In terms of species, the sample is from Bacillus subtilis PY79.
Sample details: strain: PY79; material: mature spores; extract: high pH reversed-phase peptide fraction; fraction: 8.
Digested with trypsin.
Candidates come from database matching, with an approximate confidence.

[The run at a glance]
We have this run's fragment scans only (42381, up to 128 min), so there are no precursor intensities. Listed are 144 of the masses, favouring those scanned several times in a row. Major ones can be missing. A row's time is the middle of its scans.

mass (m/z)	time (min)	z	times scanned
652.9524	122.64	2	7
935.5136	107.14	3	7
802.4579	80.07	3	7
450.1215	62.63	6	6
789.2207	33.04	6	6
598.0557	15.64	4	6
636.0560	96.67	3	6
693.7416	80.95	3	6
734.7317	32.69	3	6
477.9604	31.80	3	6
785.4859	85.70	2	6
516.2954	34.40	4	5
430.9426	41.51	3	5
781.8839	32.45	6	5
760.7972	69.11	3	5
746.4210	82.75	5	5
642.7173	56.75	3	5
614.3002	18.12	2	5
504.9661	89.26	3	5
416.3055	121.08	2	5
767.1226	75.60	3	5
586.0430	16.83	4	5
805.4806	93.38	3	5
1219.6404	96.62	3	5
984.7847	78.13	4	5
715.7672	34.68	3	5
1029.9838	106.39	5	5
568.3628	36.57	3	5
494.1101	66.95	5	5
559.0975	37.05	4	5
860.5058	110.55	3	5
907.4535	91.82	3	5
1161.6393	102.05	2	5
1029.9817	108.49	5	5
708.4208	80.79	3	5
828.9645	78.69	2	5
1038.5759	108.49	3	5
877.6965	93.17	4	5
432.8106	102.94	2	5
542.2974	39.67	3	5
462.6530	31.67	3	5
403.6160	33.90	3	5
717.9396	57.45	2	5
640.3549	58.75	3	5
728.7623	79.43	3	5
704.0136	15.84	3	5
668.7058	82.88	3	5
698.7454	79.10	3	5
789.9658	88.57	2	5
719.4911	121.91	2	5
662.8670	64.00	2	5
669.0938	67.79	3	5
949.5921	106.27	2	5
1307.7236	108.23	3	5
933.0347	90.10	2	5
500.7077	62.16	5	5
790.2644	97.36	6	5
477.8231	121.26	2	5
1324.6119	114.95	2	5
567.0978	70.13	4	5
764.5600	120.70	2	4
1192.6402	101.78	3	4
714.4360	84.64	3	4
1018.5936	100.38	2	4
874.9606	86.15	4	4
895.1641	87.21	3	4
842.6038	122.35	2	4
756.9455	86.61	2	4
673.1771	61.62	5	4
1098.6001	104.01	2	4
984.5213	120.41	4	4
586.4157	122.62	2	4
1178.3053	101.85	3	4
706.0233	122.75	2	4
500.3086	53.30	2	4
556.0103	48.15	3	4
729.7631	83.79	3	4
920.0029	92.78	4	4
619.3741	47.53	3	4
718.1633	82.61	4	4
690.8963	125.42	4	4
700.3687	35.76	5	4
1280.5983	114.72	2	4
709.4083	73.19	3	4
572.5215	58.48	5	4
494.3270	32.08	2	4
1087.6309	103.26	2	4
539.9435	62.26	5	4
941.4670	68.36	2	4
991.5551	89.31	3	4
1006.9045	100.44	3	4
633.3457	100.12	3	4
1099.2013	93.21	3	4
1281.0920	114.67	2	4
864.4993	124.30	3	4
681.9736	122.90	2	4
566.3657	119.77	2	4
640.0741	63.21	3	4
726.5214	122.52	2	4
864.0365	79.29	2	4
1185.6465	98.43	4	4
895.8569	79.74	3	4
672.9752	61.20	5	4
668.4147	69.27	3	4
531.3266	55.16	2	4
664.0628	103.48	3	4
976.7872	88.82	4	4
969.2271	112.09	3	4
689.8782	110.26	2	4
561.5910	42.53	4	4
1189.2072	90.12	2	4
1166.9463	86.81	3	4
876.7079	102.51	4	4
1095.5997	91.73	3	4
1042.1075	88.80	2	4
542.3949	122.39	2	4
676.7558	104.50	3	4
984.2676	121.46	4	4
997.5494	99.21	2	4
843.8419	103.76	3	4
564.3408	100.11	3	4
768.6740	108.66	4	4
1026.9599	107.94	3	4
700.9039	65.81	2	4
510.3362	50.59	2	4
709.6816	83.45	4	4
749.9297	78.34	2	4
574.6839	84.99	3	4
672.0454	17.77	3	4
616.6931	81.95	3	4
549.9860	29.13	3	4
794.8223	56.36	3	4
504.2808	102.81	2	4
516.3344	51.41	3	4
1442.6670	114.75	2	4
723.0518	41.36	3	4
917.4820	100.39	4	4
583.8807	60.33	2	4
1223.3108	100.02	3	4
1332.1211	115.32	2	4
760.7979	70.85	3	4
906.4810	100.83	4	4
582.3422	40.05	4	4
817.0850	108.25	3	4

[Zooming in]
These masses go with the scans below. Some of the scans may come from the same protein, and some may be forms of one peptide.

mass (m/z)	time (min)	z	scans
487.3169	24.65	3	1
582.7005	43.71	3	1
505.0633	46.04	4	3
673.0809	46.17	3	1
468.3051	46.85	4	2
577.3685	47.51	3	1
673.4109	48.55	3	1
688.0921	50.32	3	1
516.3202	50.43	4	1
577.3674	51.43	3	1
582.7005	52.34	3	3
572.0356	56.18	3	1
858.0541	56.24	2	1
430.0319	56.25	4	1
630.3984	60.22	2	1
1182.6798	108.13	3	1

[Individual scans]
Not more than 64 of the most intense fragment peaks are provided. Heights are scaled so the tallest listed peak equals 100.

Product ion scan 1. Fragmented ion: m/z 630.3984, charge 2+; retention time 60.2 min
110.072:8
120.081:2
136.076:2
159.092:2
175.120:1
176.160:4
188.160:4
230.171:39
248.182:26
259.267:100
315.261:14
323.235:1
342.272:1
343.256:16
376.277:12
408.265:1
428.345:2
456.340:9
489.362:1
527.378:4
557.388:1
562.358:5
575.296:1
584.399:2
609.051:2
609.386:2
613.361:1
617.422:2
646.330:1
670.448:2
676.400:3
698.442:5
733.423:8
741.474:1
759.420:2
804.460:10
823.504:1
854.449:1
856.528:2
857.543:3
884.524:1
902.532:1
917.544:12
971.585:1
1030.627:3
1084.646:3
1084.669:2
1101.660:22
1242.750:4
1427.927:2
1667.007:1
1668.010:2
What it could be:
1) [+229.1629]-IIAGNWK[+229.1629] (confident)
Protein: Triosephosphate isomerase (tpiA, P27876)
Peak annotations: 376.277 (y1), 562.358 (y2), 676.400 (y3), 733.423 (y4), 804.460 (y5), 917.544 (y6), 343.256 (b1), 456.340 (b2), 527.378 (b3), 584.399 (b4), 698.442 (b5), 884.524 (b6), 315.261 (a1), 428.345 (a2), 670.448 (a5), 856.528 (a6), 159.092 (immonium W), 230.171 (whole tag)

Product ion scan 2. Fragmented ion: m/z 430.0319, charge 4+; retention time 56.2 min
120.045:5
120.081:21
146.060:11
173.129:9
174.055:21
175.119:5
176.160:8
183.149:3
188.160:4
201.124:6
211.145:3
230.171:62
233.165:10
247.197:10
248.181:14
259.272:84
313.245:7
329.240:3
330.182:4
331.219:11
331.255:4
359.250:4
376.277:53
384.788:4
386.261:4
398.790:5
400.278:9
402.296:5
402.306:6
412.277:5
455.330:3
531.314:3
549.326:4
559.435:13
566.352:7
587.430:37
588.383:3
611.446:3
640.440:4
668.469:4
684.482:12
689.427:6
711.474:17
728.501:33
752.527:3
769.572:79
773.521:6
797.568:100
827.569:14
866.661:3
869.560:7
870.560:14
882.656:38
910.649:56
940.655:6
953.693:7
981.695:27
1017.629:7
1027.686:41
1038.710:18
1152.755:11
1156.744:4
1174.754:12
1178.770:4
What it could be:
1) [+229.1629]-K[+229.1629]PIIAGNWK[+229.1629] with an M+3 precursor (confident)
Protein: Triosephosphate isomerase (tpiA, P27876)
Peak annotations: 376.277 (y1), 587.430 (b1), 684.482 (b2), 797.568 (b3), 910.649 (b4), 981.695 (b5), 1038.710 (b6), 1152.755 (b7), 359.250 (y1-NH3), 559.435 (a1), 769.572 (a3), 882.656 (a4), 953.693 (a5), 183.149 (internal PI-CO), 211.145 (internal PI), 230.171 (whole tag)

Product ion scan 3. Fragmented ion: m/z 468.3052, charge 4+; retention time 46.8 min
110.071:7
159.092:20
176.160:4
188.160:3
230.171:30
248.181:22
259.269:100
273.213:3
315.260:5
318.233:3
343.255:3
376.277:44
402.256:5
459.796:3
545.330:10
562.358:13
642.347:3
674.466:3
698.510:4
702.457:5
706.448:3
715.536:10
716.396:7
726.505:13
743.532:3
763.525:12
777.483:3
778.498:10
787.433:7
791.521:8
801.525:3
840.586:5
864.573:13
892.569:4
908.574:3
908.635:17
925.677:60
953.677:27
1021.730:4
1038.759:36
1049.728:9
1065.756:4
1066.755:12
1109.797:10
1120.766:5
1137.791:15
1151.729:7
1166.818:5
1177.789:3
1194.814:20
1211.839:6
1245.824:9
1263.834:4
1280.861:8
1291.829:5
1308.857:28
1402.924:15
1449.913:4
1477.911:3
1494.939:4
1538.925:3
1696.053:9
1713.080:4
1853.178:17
Compared with scan 1, the neutral mass is about 610.41 Da heavier. Recurring here: scan 1's y1 and y2. Moved by the same mass: that scan's b1 to 953.677 (b4 here), b2 to 1066.755 (b5 here), b3 to 1137.791 (b6 here), b4 to 1194.814 (b7 here), b5 to 1308.857 (b8 here).
What it could be:
1) [+229.1629]-RK[+229.1629]PIIAGNWK[+229.1629] (confident)
Protein: Triosephosphate isomerase (tpiA, P27876)
Peak annotations: 376.277 (y1), 562.358 (y2), 743.532 (b2), 840.586 (b3), 953.677 (b4), 1066.755 (b5), 1137.791 (b6), 1194.814 (b7), 1308.857 (b8), 1494.939 (b9), 545.330 (y2-NH3), 716.396 (y4-NH3), 787.433 (y5-NH3), 726.505 (b2-NH3), 1049.728 (b5-NH3), 1120.766 (b6-NH3), 1177.789 (b7-NH3), 1291.829 (b8-NH3), 1477.911 (b9-NH3), 715.536 (a2), 925.677 (a4), 1038.759 (a5), 1109.797 (a6), 1166.818 (a7), 1280.861 (a8), 159.092 (immonium W), 230.171 (whole tag)

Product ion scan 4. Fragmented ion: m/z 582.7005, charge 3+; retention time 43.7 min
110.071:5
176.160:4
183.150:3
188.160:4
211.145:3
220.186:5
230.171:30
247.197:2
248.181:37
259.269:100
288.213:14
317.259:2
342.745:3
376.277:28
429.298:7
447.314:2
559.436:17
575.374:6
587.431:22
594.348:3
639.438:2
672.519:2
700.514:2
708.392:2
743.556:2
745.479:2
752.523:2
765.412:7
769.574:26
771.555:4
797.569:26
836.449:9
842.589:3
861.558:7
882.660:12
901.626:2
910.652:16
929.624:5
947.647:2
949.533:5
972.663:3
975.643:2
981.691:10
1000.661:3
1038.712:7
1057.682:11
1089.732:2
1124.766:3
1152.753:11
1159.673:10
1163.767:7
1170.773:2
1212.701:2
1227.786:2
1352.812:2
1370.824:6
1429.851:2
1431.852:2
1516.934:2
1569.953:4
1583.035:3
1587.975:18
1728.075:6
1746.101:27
What it could be:
1) [+229.1629]-K[+229.1629]PIIAGNW[+31.9898]K[+229.1629] (probable)
Protein: Triosephosphate isomerase (tpiA, P27876)
Peak annotations: 376.277 (y1), 594.348 (y2), 708.392 (y3), 765.412 (y4), 836.449 (y5), 949.533 (y6), 1159.673 (y8), 587.431 (b1), 342.745 (b2 2+), 797.569 (b3), 910.652 (b4), 981.691 (b5), 1038.712 (b6), 1152.753 (b7), 1370.824 (b8), 447.314 (b4-NH3 2+), 1352.812 (b8-H2O), 559.436 (a1), 769.574 (a3), 882.660 (a4), 1124.766 (a7), 1746.101 (parent), 230.171 (whole tag)

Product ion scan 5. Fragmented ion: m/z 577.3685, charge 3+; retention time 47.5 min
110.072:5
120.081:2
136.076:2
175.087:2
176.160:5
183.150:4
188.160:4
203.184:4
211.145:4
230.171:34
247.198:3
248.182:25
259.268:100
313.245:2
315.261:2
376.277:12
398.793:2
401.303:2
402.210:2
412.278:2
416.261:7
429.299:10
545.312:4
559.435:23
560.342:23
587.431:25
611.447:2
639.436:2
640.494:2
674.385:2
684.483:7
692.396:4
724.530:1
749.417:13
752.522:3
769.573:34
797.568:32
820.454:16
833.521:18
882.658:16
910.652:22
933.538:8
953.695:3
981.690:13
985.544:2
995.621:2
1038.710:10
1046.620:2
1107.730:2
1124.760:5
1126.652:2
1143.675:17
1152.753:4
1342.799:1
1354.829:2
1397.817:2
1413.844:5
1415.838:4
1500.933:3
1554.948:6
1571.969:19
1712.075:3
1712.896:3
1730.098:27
Relative to scan 4, this peptide measures about 16.00 Da lighter. Shared peaks include that scan's b1, b3, b4, b5, b6, b7 and y1. Moved by the same mass: scan 4's b8 to 1354.829, y3 to 692.396, y4 to 749.417, y5 to 820.454, y6 to 933.538.
What it could be:
1) [+229.1629]-K[+229.1629]PIIAGNW[+15.9949]K[+229.1629] (probable)
Protein: Triosephosphate isomerase (tpiA, P27876)
Peak annotations: 376.277 (y1), 692.396 (y3), 749.417 (y4), 820.454 (y5), 933.538 (y6), 1046.620 (y7), 1143.675 (y8), 587.431 (b1), 684.483 (b2), 797.568 (b3), 910.652 (b4), 981.690 (b5), 1038.710 (b6), 1152.753 (b7), 1354.829 (b8), 560.342 (y2-H2O), 674.385 (y3-H2O), 1126.652 (y8-NH3), 559.435 (a1), 769.573 (a3), 882.658 (a4), 953.695 (a5), 1124.760 (a7), 1730.098 (parent), 230.171 (whole tag)

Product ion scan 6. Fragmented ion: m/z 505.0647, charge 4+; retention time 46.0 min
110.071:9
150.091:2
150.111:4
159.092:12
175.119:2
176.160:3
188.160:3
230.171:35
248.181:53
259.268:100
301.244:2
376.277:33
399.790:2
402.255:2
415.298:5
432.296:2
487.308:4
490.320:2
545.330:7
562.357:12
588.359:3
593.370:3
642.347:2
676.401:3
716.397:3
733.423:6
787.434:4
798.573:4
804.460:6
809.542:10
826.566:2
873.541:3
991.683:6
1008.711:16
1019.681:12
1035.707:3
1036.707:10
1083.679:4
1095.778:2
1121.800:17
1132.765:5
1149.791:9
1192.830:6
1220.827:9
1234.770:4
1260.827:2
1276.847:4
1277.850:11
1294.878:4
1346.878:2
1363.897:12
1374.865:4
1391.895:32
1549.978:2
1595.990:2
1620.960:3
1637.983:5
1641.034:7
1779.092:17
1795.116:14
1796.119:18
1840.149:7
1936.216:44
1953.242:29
Against scan 1, the neutral mass is about 757.45 Da heavier. Shared peaks include that scan's y1, y2, y3, y4 and y5.
What it could be:
1) [+229.1629]-M[+15.9949]RK[+229.1629]PIIAGNWK[+229.1629] (confident)
Protein: Triosephosphate isomerase (tpiA, P27876)
Peak annotations: 376.277 (y1), 562.357 (y2), 676.401 (y3), 733.423 (y4), 804.460 (y5), 1641.034 (y10), 545.330 (y2-NH3), 716.397 (y4-NH3), 787.434 (y5-NH3), 826.566 (b3-CH4SO), 873.541 (b3-NH3), 1036.707 (b5-CH4SO), 1083.679 (b5-NH3), 1149.791 (b6-CH4SO), 1220.827 (b7-CH4SO), 1277.850 (b8-CH4SO), 1391.895 (b9-CH4SO), 159.092 (immonium W), 230.171 (whole tag)

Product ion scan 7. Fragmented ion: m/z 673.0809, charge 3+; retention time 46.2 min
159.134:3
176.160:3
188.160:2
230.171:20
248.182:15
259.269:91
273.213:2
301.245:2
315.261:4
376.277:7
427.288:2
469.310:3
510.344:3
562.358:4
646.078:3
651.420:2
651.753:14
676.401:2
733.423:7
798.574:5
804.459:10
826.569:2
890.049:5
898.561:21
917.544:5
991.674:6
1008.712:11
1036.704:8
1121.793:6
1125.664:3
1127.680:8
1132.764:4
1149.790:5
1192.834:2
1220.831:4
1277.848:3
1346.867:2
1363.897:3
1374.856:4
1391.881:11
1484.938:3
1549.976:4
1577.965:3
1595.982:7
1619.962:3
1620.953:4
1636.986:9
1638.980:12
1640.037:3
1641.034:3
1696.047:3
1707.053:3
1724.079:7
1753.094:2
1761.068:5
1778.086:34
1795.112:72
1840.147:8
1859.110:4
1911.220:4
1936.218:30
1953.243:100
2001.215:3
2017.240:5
The same neutral mass as scan 6, in a different charge state and at about the same time. The peaks in common include that scan's y1, y2, y3, y4, y5 and y10.
What it could be:
1) [+229.1629]-M[+15.9949]RK[+229.1629]PIIAGNWK[+229.1629] (probable)
Protein: Triosephosphate isomerase (tpiA, P27876)
Peak annotations: 376.277 (y1), 562.358 (y2), 676.401 (y3), 733.423 (y4), 804.459 (y5), 917.544 (y6), 1127.680 (y8), 1484.938 (y9), 1641.034 (y10), 469.310 (b2-CH4SO), 826.569 (b3-CH4SO), 1036.704 (b5-CH4SO), 1149.790 (b6-CH4SO), 1220.831 (b7-CH4SO), 1277.848 (b8-CH4SO), 1577.965 (b10-CH4SO), 651.753 (parent-CH4SO 3+), 2017.240 (parent), 230.171 (whole tag)

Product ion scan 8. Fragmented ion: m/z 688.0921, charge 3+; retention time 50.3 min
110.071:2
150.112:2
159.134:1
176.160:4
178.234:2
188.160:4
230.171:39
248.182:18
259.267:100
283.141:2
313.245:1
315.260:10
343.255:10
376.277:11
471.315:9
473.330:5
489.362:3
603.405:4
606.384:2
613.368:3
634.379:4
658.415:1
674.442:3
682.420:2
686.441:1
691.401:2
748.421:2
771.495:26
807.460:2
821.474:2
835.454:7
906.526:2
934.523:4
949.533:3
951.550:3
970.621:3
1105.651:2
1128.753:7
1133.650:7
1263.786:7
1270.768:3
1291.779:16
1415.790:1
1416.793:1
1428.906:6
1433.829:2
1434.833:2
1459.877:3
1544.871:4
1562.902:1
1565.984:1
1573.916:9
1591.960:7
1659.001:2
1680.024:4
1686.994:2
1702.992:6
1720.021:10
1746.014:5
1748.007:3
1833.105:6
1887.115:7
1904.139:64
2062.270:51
What it could be:
1) [+229.1629]-IQYGGSVK[+229.1629]PANIK[+229.1629] (confident)
Protein: Triosephosphate isomerase (tpiA, P27876)
Peak annotations: 376.277 (y1), 489.362 (y2), 603.405 (y3), 674.442 (y4), 771.495 (y5), 1128.753 (y6), 686.441 (y9 2+), 1428.906 (y10), 1591.960 (y11), 1720.021 (y12), 343.255 (b1), 471.315 (b2), 634.379 (b3), 691.401 (b4), 748.421 (b5), 835.454 (b6), 934.523 (b7), 1291.779 (b8), 1459.877 (b10), 1573.916 (b11), 1686.994 (b12), 1702.992 (y12-NH3), 315.260 (a1), 606.384 (a3), 807.460 (a6), 906.526 (a7), 1263.786 (a8), 1659.001 (a12), 682.420 (parent-NH3 3+), 2062.270 (parent), 283.141 (internal PAN), 230.171 (whole tag)

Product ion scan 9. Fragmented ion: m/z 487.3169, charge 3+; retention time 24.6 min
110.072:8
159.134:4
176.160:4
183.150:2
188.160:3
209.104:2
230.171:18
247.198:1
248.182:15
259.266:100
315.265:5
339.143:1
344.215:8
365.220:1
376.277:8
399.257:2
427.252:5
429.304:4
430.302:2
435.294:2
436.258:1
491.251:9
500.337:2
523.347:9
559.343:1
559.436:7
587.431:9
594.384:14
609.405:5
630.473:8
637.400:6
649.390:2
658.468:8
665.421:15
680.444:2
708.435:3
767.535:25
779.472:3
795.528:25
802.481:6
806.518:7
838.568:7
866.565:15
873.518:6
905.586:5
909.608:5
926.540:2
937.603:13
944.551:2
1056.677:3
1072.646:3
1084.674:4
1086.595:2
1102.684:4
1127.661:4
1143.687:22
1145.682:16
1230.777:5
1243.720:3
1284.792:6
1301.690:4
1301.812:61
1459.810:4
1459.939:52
What it could be:
1) [+229.1629]-K[+229.1629]AHAAFK[+229.1629] (confident)
Protein: Triosephosphate isomerase (tpiA, P27876)
Peak annotations: 376.277 (y1), 523.347 (y2), 594.384 (y3), 665.421 (y4), 802.481 (y5), 873.518 (y6), 587.431 (b1), 658.468 (b2), 795.528 (b3), 866.565 (b4), 937.603 (b5), 1084.674 (b6), 559.436 (a1), 630.473 (a2), 767.535 (a3), 838.568 (a4), 909.608 (a5), 1056.677 (a6), 1459.939 (parent), 110.072 (immonium H), 230.171 (whole tag)

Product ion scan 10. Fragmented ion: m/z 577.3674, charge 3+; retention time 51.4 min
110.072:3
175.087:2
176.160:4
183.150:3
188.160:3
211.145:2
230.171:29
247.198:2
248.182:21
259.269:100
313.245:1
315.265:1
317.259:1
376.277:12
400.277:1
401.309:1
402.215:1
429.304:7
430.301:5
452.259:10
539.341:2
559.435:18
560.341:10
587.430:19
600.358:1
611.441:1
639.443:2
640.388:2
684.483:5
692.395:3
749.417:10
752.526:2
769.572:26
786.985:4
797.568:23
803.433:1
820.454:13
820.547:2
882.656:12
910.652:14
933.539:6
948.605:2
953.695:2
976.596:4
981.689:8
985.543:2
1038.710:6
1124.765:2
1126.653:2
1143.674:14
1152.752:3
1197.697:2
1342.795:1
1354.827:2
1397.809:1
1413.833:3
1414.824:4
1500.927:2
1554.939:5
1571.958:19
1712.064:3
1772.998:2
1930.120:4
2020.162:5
The same precursor as scan 5, but 4 min later. Recurring here: scan 5's b7, b8, y1, y3, y4, y5, y6 and y8.
What it could be:
1) [+229.1629]-K[+229.1629]PIIAGNW[+15.9949]K[+229.1629] (probable)
Protein: Triosephosphate isomerase (tpiA, P27876)
Peak annotations: 376.277 (y1), 692.395 (y3), 749.417 (y4), 820.454 (y5), 933.539 (y6), 1143.674 (y8), 587.430 (b1), 684.483 (b2), 797.568 (b3), 910.652 (b4), 981.689 (b5), 1038.710 (b6), 1152.752 (b7), 1354.827 (b8), 560.341 (y2-H2O), 803.433 (y5-NH3), 402.215 (y5-NH3 2+), 1126.653 (y8-NH3), 559.435 (a1), 769.572 (a3), 882.656 (a4), 953.695 (a5), 1124.765 (a7), 230.171 (whole tag)

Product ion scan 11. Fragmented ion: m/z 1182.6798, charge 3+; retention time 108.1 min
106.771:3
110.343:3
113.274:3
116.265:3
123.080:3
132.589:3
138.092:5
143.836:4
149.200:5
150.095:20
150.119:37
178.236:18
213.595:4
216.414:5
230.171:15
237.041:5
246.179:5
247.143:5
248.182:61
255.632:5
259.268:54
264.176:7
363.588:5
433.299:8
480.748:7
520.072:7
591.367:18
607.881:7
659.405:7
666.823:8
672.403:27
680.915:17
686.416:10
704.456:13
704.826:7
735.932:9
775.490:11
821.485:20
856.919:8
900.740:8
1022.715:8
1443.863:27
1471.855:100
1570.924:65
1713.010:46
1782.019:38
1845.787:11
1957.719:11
What it could be:
1) [+229.1629]-K[+229.1629]GLAGLSEEQVAASVIAYEPIWAIGTGK[+229.1629] (probable)
Protein: Triosephosphate isomerase (tpiA, P27876)
Peak annotations: 433.299 (y2), 591.367 (y4), 704.456 (y5), 775.490 (y6), 607.881 (b8 2+), 672.403 (b9 2+), 1471.855 (b10), 1570.924 (b11), 821.485 (b12 2+), 1713.010 (b13), 1782.019 (b14-H2O), 1443.863 (a10), 230.171 (whole tag)

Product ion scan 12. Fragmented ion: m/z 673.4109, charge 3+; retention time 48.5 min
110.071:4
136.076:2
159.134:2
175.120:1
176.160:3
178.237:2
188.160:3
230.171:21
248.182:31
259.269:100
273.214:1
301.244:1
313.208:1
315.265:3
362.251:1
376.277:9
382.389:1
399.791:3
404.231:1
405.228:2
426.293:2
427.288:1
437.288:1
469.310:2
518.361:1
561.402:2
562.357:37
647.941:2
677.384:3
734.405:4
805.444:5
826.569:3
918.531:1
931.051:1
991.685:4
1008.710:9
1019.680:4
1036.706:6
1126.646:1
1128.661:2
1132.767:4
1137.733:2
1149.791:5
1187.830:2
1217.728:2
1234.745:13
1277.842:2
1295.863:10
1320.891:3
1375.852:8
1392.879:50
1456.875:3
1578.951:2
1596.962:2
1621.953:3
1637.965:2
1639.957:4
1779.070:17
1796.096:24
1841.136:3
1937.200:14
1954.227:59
Compared with scan 6, the neutral mass is about 0.98 Da heavier. Recurring here: scan 6's y1 and y2. Moved by the same mass: scan 6's y3 to 677.384, y4 to 734.405, y5 to 805.444.
What it could be:
1) [+229.1629]-M[+15.9949]RK[+229.1629]PIIAGN[+0.9840]WK[+229.1629] (probable)
Protein: Triosephosphate isomerase (tpiA, P27876)
Peak annotations: 376.277 (y1), 562.357 (y2), 677.384 (y3), 734.405 (y4), 805.444 (y5), 918.531 (y6), 1128.661 (y8), 1456.875 (b9), 469.310 (b2-CH4SO), 826.569 (b3-CH4SO), 1036.706 (b5-CH4SO), 1149.791 (b6-CH4SO), 1277.842 (b8-CH4SO), 1392.879 (b9-CH4SO), 1578.951 (b10-CH4SO), 230.171 (whole tag)

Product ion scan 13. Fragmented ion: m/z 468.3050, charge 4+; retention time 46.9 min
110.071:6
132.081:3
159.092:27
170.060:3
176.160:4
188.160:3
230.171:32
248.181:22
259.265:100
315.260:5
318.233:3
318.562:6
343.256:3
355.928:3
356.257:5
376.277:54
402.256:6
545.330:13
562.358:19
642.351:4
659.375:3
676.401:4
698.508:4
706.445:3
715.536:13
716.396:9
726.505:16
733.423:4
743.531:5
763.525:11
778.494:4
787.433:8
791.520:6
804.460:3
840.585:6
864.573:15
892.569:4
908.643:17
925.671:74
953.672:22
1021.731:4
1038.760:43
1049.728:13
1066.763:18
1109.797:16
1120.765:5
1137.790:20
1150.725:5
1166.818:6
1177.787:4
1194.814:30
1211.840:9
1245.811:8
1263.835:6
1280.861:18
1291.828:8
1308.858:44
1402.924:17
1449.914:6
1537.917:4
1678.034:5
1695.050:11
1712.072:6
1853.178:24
Same precursor as scan 3 and at about the same time. Recurring here: scan 3's b3, b4, b5, b6, b7, b8, y1 and y2.
What it could be:
1) [+229.1629]-RK[+229.1629]PIIAGNWK[+229.1629] (confident)
Protein: Triosephosphate isomerase (tpiA, P27876)
Peak annotations: 376.277 (y1), 562.358 (y2), 676.401 (y3), 733.423 (y4), 804.460 (y5), 743.531 (b2), 840.585 (b3), 953.672 (b4), 318.562 (b4 3+), 1066.763 (b5), 356.257 (b5 3+), 1137.790 (b6), 1194.814 (b7), 1308.858 (b8), 545.330 (y2-NH3), 659.375 (y3-NH3), 716.396 (y4-NH3), 787.433 (y5-NH3), 726.505 (b2-NH3), 1049.728 (b5-NH3), 1120.765 (b6-NH3), 1177.787 (b7-NH3), 1291.828 (b8-NH3), 715.536 (a2), 925.671 (a4), 1038.760 (a5), 1109.797 (a6), 1166.818 (a7), 1280.861 (a8), 159.092 (immonium W), 230.171 (whole tag)

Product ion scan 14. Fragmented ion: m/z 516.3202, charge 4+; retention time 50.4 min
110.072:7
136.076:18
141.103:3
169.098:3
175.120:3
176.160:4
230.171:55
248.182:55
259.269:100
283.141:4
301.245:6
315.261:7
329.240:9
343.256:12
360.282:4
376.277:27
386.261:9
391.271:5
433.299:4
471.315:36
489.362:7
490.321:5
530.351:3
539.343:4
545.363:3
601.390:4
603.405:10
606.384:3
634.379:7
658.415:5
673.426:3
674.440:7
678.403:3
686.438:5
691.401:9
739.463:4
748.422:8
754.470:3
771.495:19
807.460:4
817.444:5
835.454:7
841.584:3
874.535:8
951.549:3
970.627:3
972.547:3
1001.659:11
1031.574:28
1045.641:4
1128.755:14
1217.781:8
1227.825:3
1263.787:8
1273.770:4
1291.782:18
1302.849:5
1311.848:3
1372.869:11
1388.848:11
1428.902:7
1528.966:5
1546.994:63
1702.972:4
Same neutral mass as scan 8, at another charge and at about the same time. Recurring here: that scan's y1, y2, y3, y4, y5, y6, y9 2+ and y10.
What it could be:
1) [+229.1629]-IQYGGSVK[+229.1629]PANIK[+229.1629] (confident)
Protein: Triosephosphate isomerase (tpiA, P27876)
Peak annotations: 376.277 (y1), 489.362 (y2), 603.405 (y3), 674.440 (y4), 771.495 (y5), 1128.755 (y6), 1227.825 (y7), 686.438 (y9 2+), 1428.902 (y10), 343.256 (b1), 471.315 (b2), 634.379 (b3), 691.401 (b4), 748.422 (b5), 835.454 (b6), 1291.782 (b8), 1388.848 (b9), 754.470 (y5-NH3), 817.444 (b6-H2O), 1273.770 (b8-H2O), 315.261 (a1), 606.384 (a3), 807.460 (a6), 1263.787 (a8), 283.141 (internal PAN), 601.390 (internal GSVK[+229.1629]), 136.076 (immonium Y), 230.171 (whole tag)

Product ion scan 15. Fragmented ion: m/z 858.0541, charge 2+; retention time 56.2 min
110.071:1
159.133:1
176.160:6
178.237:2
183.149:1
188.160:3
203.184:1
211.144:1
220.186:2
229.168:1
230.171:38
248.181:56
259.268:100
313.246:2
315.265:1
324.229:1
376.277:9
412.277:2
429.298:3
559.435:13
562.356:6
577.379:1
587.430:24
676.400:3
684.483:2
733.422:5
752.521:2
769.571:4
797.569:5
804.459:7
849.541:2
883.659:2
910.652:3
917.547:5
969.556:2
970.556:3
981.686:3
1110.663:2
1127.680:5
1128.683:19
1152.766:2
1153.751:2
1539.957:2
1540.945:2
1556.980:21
What it could be:
1) [+229.1629]-K[+229.1629]PIIAGNWK[+229.1629] with an M+1 precursor (confident)
Protein: Triosephosphate isomerase (tpiA, P27876)
Peak annotations: 376.277 (y1), 562.356 (y2), 676.400 (y3), 733.422 (y4), 804.459 (y5), 917.547 (y6), 1127.680 (y8), 587.430 (b1), 684.483 (b2), 797.569 (b3), 910.652 (b4), 981.686 (b5), 1110.663 (y8-NH3), 559.435 (a1), 769.571 (a3), 324.229 (internal PII), 230.171 (whole tag), 1128.683 (y8 13C)

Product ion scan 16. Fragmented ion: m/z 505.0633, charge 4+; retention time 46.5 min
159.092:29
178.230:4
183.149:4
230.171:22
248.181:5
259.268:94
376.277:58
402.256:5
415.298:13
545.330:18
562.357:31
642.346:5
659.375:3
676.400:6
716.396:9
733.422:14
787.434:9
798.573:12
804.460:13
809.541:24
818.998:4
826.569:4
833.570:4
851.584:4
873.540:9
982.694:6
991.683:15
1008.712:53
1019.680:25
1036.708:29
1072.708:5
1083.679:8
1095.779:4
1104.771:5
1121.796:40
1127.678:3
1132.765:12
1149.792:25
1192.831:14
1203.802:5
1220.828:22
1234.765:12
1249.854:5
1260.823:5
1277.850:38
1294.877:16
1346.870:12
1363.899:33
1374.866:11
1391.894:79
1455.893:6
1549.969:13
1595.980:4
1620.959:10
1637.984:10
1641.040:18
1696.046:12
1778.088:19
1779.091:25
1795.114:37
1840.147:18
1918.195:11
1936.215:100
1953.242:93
Same neutral mass as scan 7, in a different charge state and at about the same time. Shared peaks include scan 7's y1, y2, y3, y4, y5, y8 and y10.
What it could be:
1) [+229.1629]-M[+15.9949]RK[+229.1629]PIIAGNWK[+229.1629] (confident)
Protein: Triosephosphate isomerase (tpiA, P27876)
Peak annotations: 376.277 (y1), 562.357 (y2), 676.400 (y3), 733.422 (y4), 804.460 (y5), 1127.678 (y8), 1641.040 (y10), 1455.893 (b9), 545.330 (y2-NH3), 659.375 (y3-NH3), 716.396 (y4-NH3), 787.434 (y5-NH3), 826.569 (b3-CH4SO), 873.540 (b3-NH3), 1036.708 (b5-CH4SO), 1083.679 (b5-NH3), 1149.792 (b6-CH4SO), 1220.828 (b7-CH4SO), 1277.850 (b8-CH4SO), 1391.894 (b9-CH4SO), 159.092 (immonium W), 230.171 (whole tag)

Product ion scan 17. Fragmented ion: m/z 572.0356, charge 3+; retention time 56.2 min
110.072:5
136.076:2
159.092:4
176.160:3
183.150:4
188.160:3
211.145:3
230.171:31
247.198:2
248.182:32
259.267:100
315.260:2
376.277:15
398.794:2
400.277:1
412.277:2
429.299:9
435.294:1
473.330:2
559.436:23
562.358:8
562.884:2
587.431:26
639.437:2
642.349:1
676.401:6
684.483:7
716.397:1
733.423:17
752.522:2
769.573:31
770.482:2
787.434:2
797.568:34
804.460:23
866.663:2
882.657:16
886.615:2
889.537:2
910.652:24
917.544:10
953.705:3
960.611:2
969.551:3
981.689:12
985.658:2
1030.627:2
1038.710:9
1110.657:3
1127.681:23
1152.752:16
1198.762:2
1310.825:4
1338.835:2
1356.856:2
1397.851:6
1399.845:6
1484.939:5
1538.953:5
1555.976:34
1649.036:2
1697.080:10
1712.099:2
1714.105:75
Compared with scan 10, the neutral mass is about 16.00 Da lighter. Shared peaks include that scan's b1, b2, b3, b4, b5, b6, b7 and y1. Shifted by that mass: that scan's b8 to 1338.835, y3 to 676.401, y4 to 733.423, y5 to 804.460, y6 to 917.544.
What it could be:
1) [+229.1629]-K[+229.1629]PIIAGNWK[+229.1629] (confident)
Protein: Triosephosphate isomerase (tpiA, P27876)
Peak annotations: 376.277 (y1), 562.358 (y2), 676.401 (y3), 733.423 (y4), 804.460 (y5), 917.544 (y6), 1030.627 (y7), 1127.681 (y8), 587.431 (b1), 684.483 (b2), 797.568 (b3), 910.652 (b4), 981.689 (b5), 1038.710 (b6), 1152.752 (b7), 1338.835 (b8), 716.397 (y4-NH3), 787.434 (y5-NH3), 1110.657 (y8-NH3), 559.436 (a1), 769.573 (a3), 882.657 (a4), 1714.105 (parent), 183.150 (internal PI-CO), 211.145 (internal PI), 159.092 (immonium W), 230.171 (whole tag)

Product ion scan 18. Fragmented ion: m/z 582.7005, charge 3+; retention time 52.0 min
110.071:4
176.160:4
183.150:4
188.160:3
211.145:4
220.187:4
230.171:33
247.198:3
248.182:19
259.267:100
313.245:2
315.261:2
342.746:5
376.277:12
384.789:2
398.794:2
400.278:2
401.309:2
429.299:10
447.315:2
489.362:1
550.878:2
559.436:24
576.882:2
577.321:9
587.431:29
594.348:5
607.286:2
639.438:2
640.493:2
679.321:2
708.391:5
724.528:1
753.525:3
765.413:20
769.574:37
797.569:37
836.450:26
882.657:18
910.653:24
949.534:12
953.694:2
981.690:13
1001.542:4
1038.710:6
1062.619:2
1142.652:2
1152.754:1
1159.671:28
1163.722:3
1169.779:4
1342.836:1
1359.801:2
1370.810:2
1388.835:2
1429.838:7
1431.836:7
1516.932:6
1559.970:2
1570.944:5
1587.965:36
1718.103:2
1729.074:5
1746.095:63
Same precursor as scan 4, but 8 min later. Recurring here: that scan's b7, y1, y2, y3, y4, y5, y6 and y8.
What it could be:
1) [+229.1629]-K[+229.1629]PIIAGNW[+31.9898]K[+229.1629] (probable)
Protein: Triosephosphate isomerase (tpiA, P27876)
Peak annotations: 376.277 (y1), 594.348 (y2), 708.391 (y3), 765.413 (y4), 836.450 (y5), 949.534 (y6), 1062.619 (y7), 1159.671 (y8), 587.431 (b1), 342.746 (b2 2+), 797.569 (b3), 910.653 (b4), 981.690 (b5), 1038.710 (b6), 1152.754 (b7), 576.882 (b7 2+), 577.321 (y2-NH3), 1142.652 (y8-NH3), 447.315 (b4-NH3 2+), 559.436 (a1), 769.574 (a3), 882.657 (a4), 953.694 (a5), 1746.095 (parent), 183.150 (internal PI-CO), 211.145 (internal PI), 230.171 (whole tag)

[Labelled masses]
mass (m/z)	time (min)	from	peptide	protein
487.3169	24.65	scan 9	[+229.1629]-K[+229.1629]AHAAFK[+229.1629]	tpiA
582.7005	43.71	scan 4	[+229.1629]-K[+229.1629]PIIAGNW[+31.9898]K[+229.1629]	tpiA
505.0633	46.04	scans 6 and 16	[+229.1629]-M[+15.9949]RK[+229.1629]PIIAGNWK[+229.1629]	tpiA
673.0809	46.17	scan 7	[+229.1629]-M[+15.9949]RK[+229.1629]PIIAGNWK[+229.1629]	tpiA
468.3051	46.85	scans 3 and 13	[+229.1629]-RK[+229.1629]PIIAGNWK[+229.1629]	tpiA
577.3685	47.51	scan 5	[+229.1629]-K[+229.1629]PIIAGNW[+15.9949]K[+229.1629]	tpiA
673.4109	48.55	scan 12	[+229.1629]-M[+15.9949]RK[+229.1629]PIIAGN[+0.9840]WK[+229.1629]	tpiA
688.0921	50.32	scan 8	[+229.1629]-IQYGGSVK[+229.1629]PANIK[+229.1629]	tpiA
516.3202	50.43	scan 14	[+229.1629]-IQYGGSVK[+229.1629]PANIK[+229.1629]	tpiA
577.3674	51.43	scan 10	[+229.1629]-K[+229.1629]PIIAGNW[+15.9949]K[+229.1629]	tpiA
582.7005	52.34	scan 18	[+229.1629]-K[+229.1629]PIIAGNW[+31.9898]K[+229.1629]	tpiA
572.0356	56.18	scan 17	[+229.1629]-K[+229.1629]PIIAGNWK[+229.1629]	tpiA
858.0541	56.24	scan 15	[+229.1629]-K[+229.1629]PIIAGNWK[+229.1629] with an M+1 precursor	tpiA
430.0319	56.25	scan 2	[+229.1629]-K[+229.1629]PIIAGNWK[+229.1629] with an M+3 precursor	tpiA
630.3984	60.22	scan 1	[+229.1629]-IIAGNWK[+229.1629]	tpiA
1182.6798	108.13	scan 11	[+229.1629]-K[+229.1629]GLAGLSEEQVAASVIAYEPIWAIGTGK[+229.1629]	tpiA

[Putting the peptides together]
- Scans 1, 2, 3, 4, 5, 6, 7, 8, 9, 10, 11, 12, 13, 14, 15, 16, 17 and 18: 7 peptides of Triosephosphate isomerase (tpiA, P27876). These scans cover residues 1-11, 112-118, 149-176 and 208-220 of its 253 residues.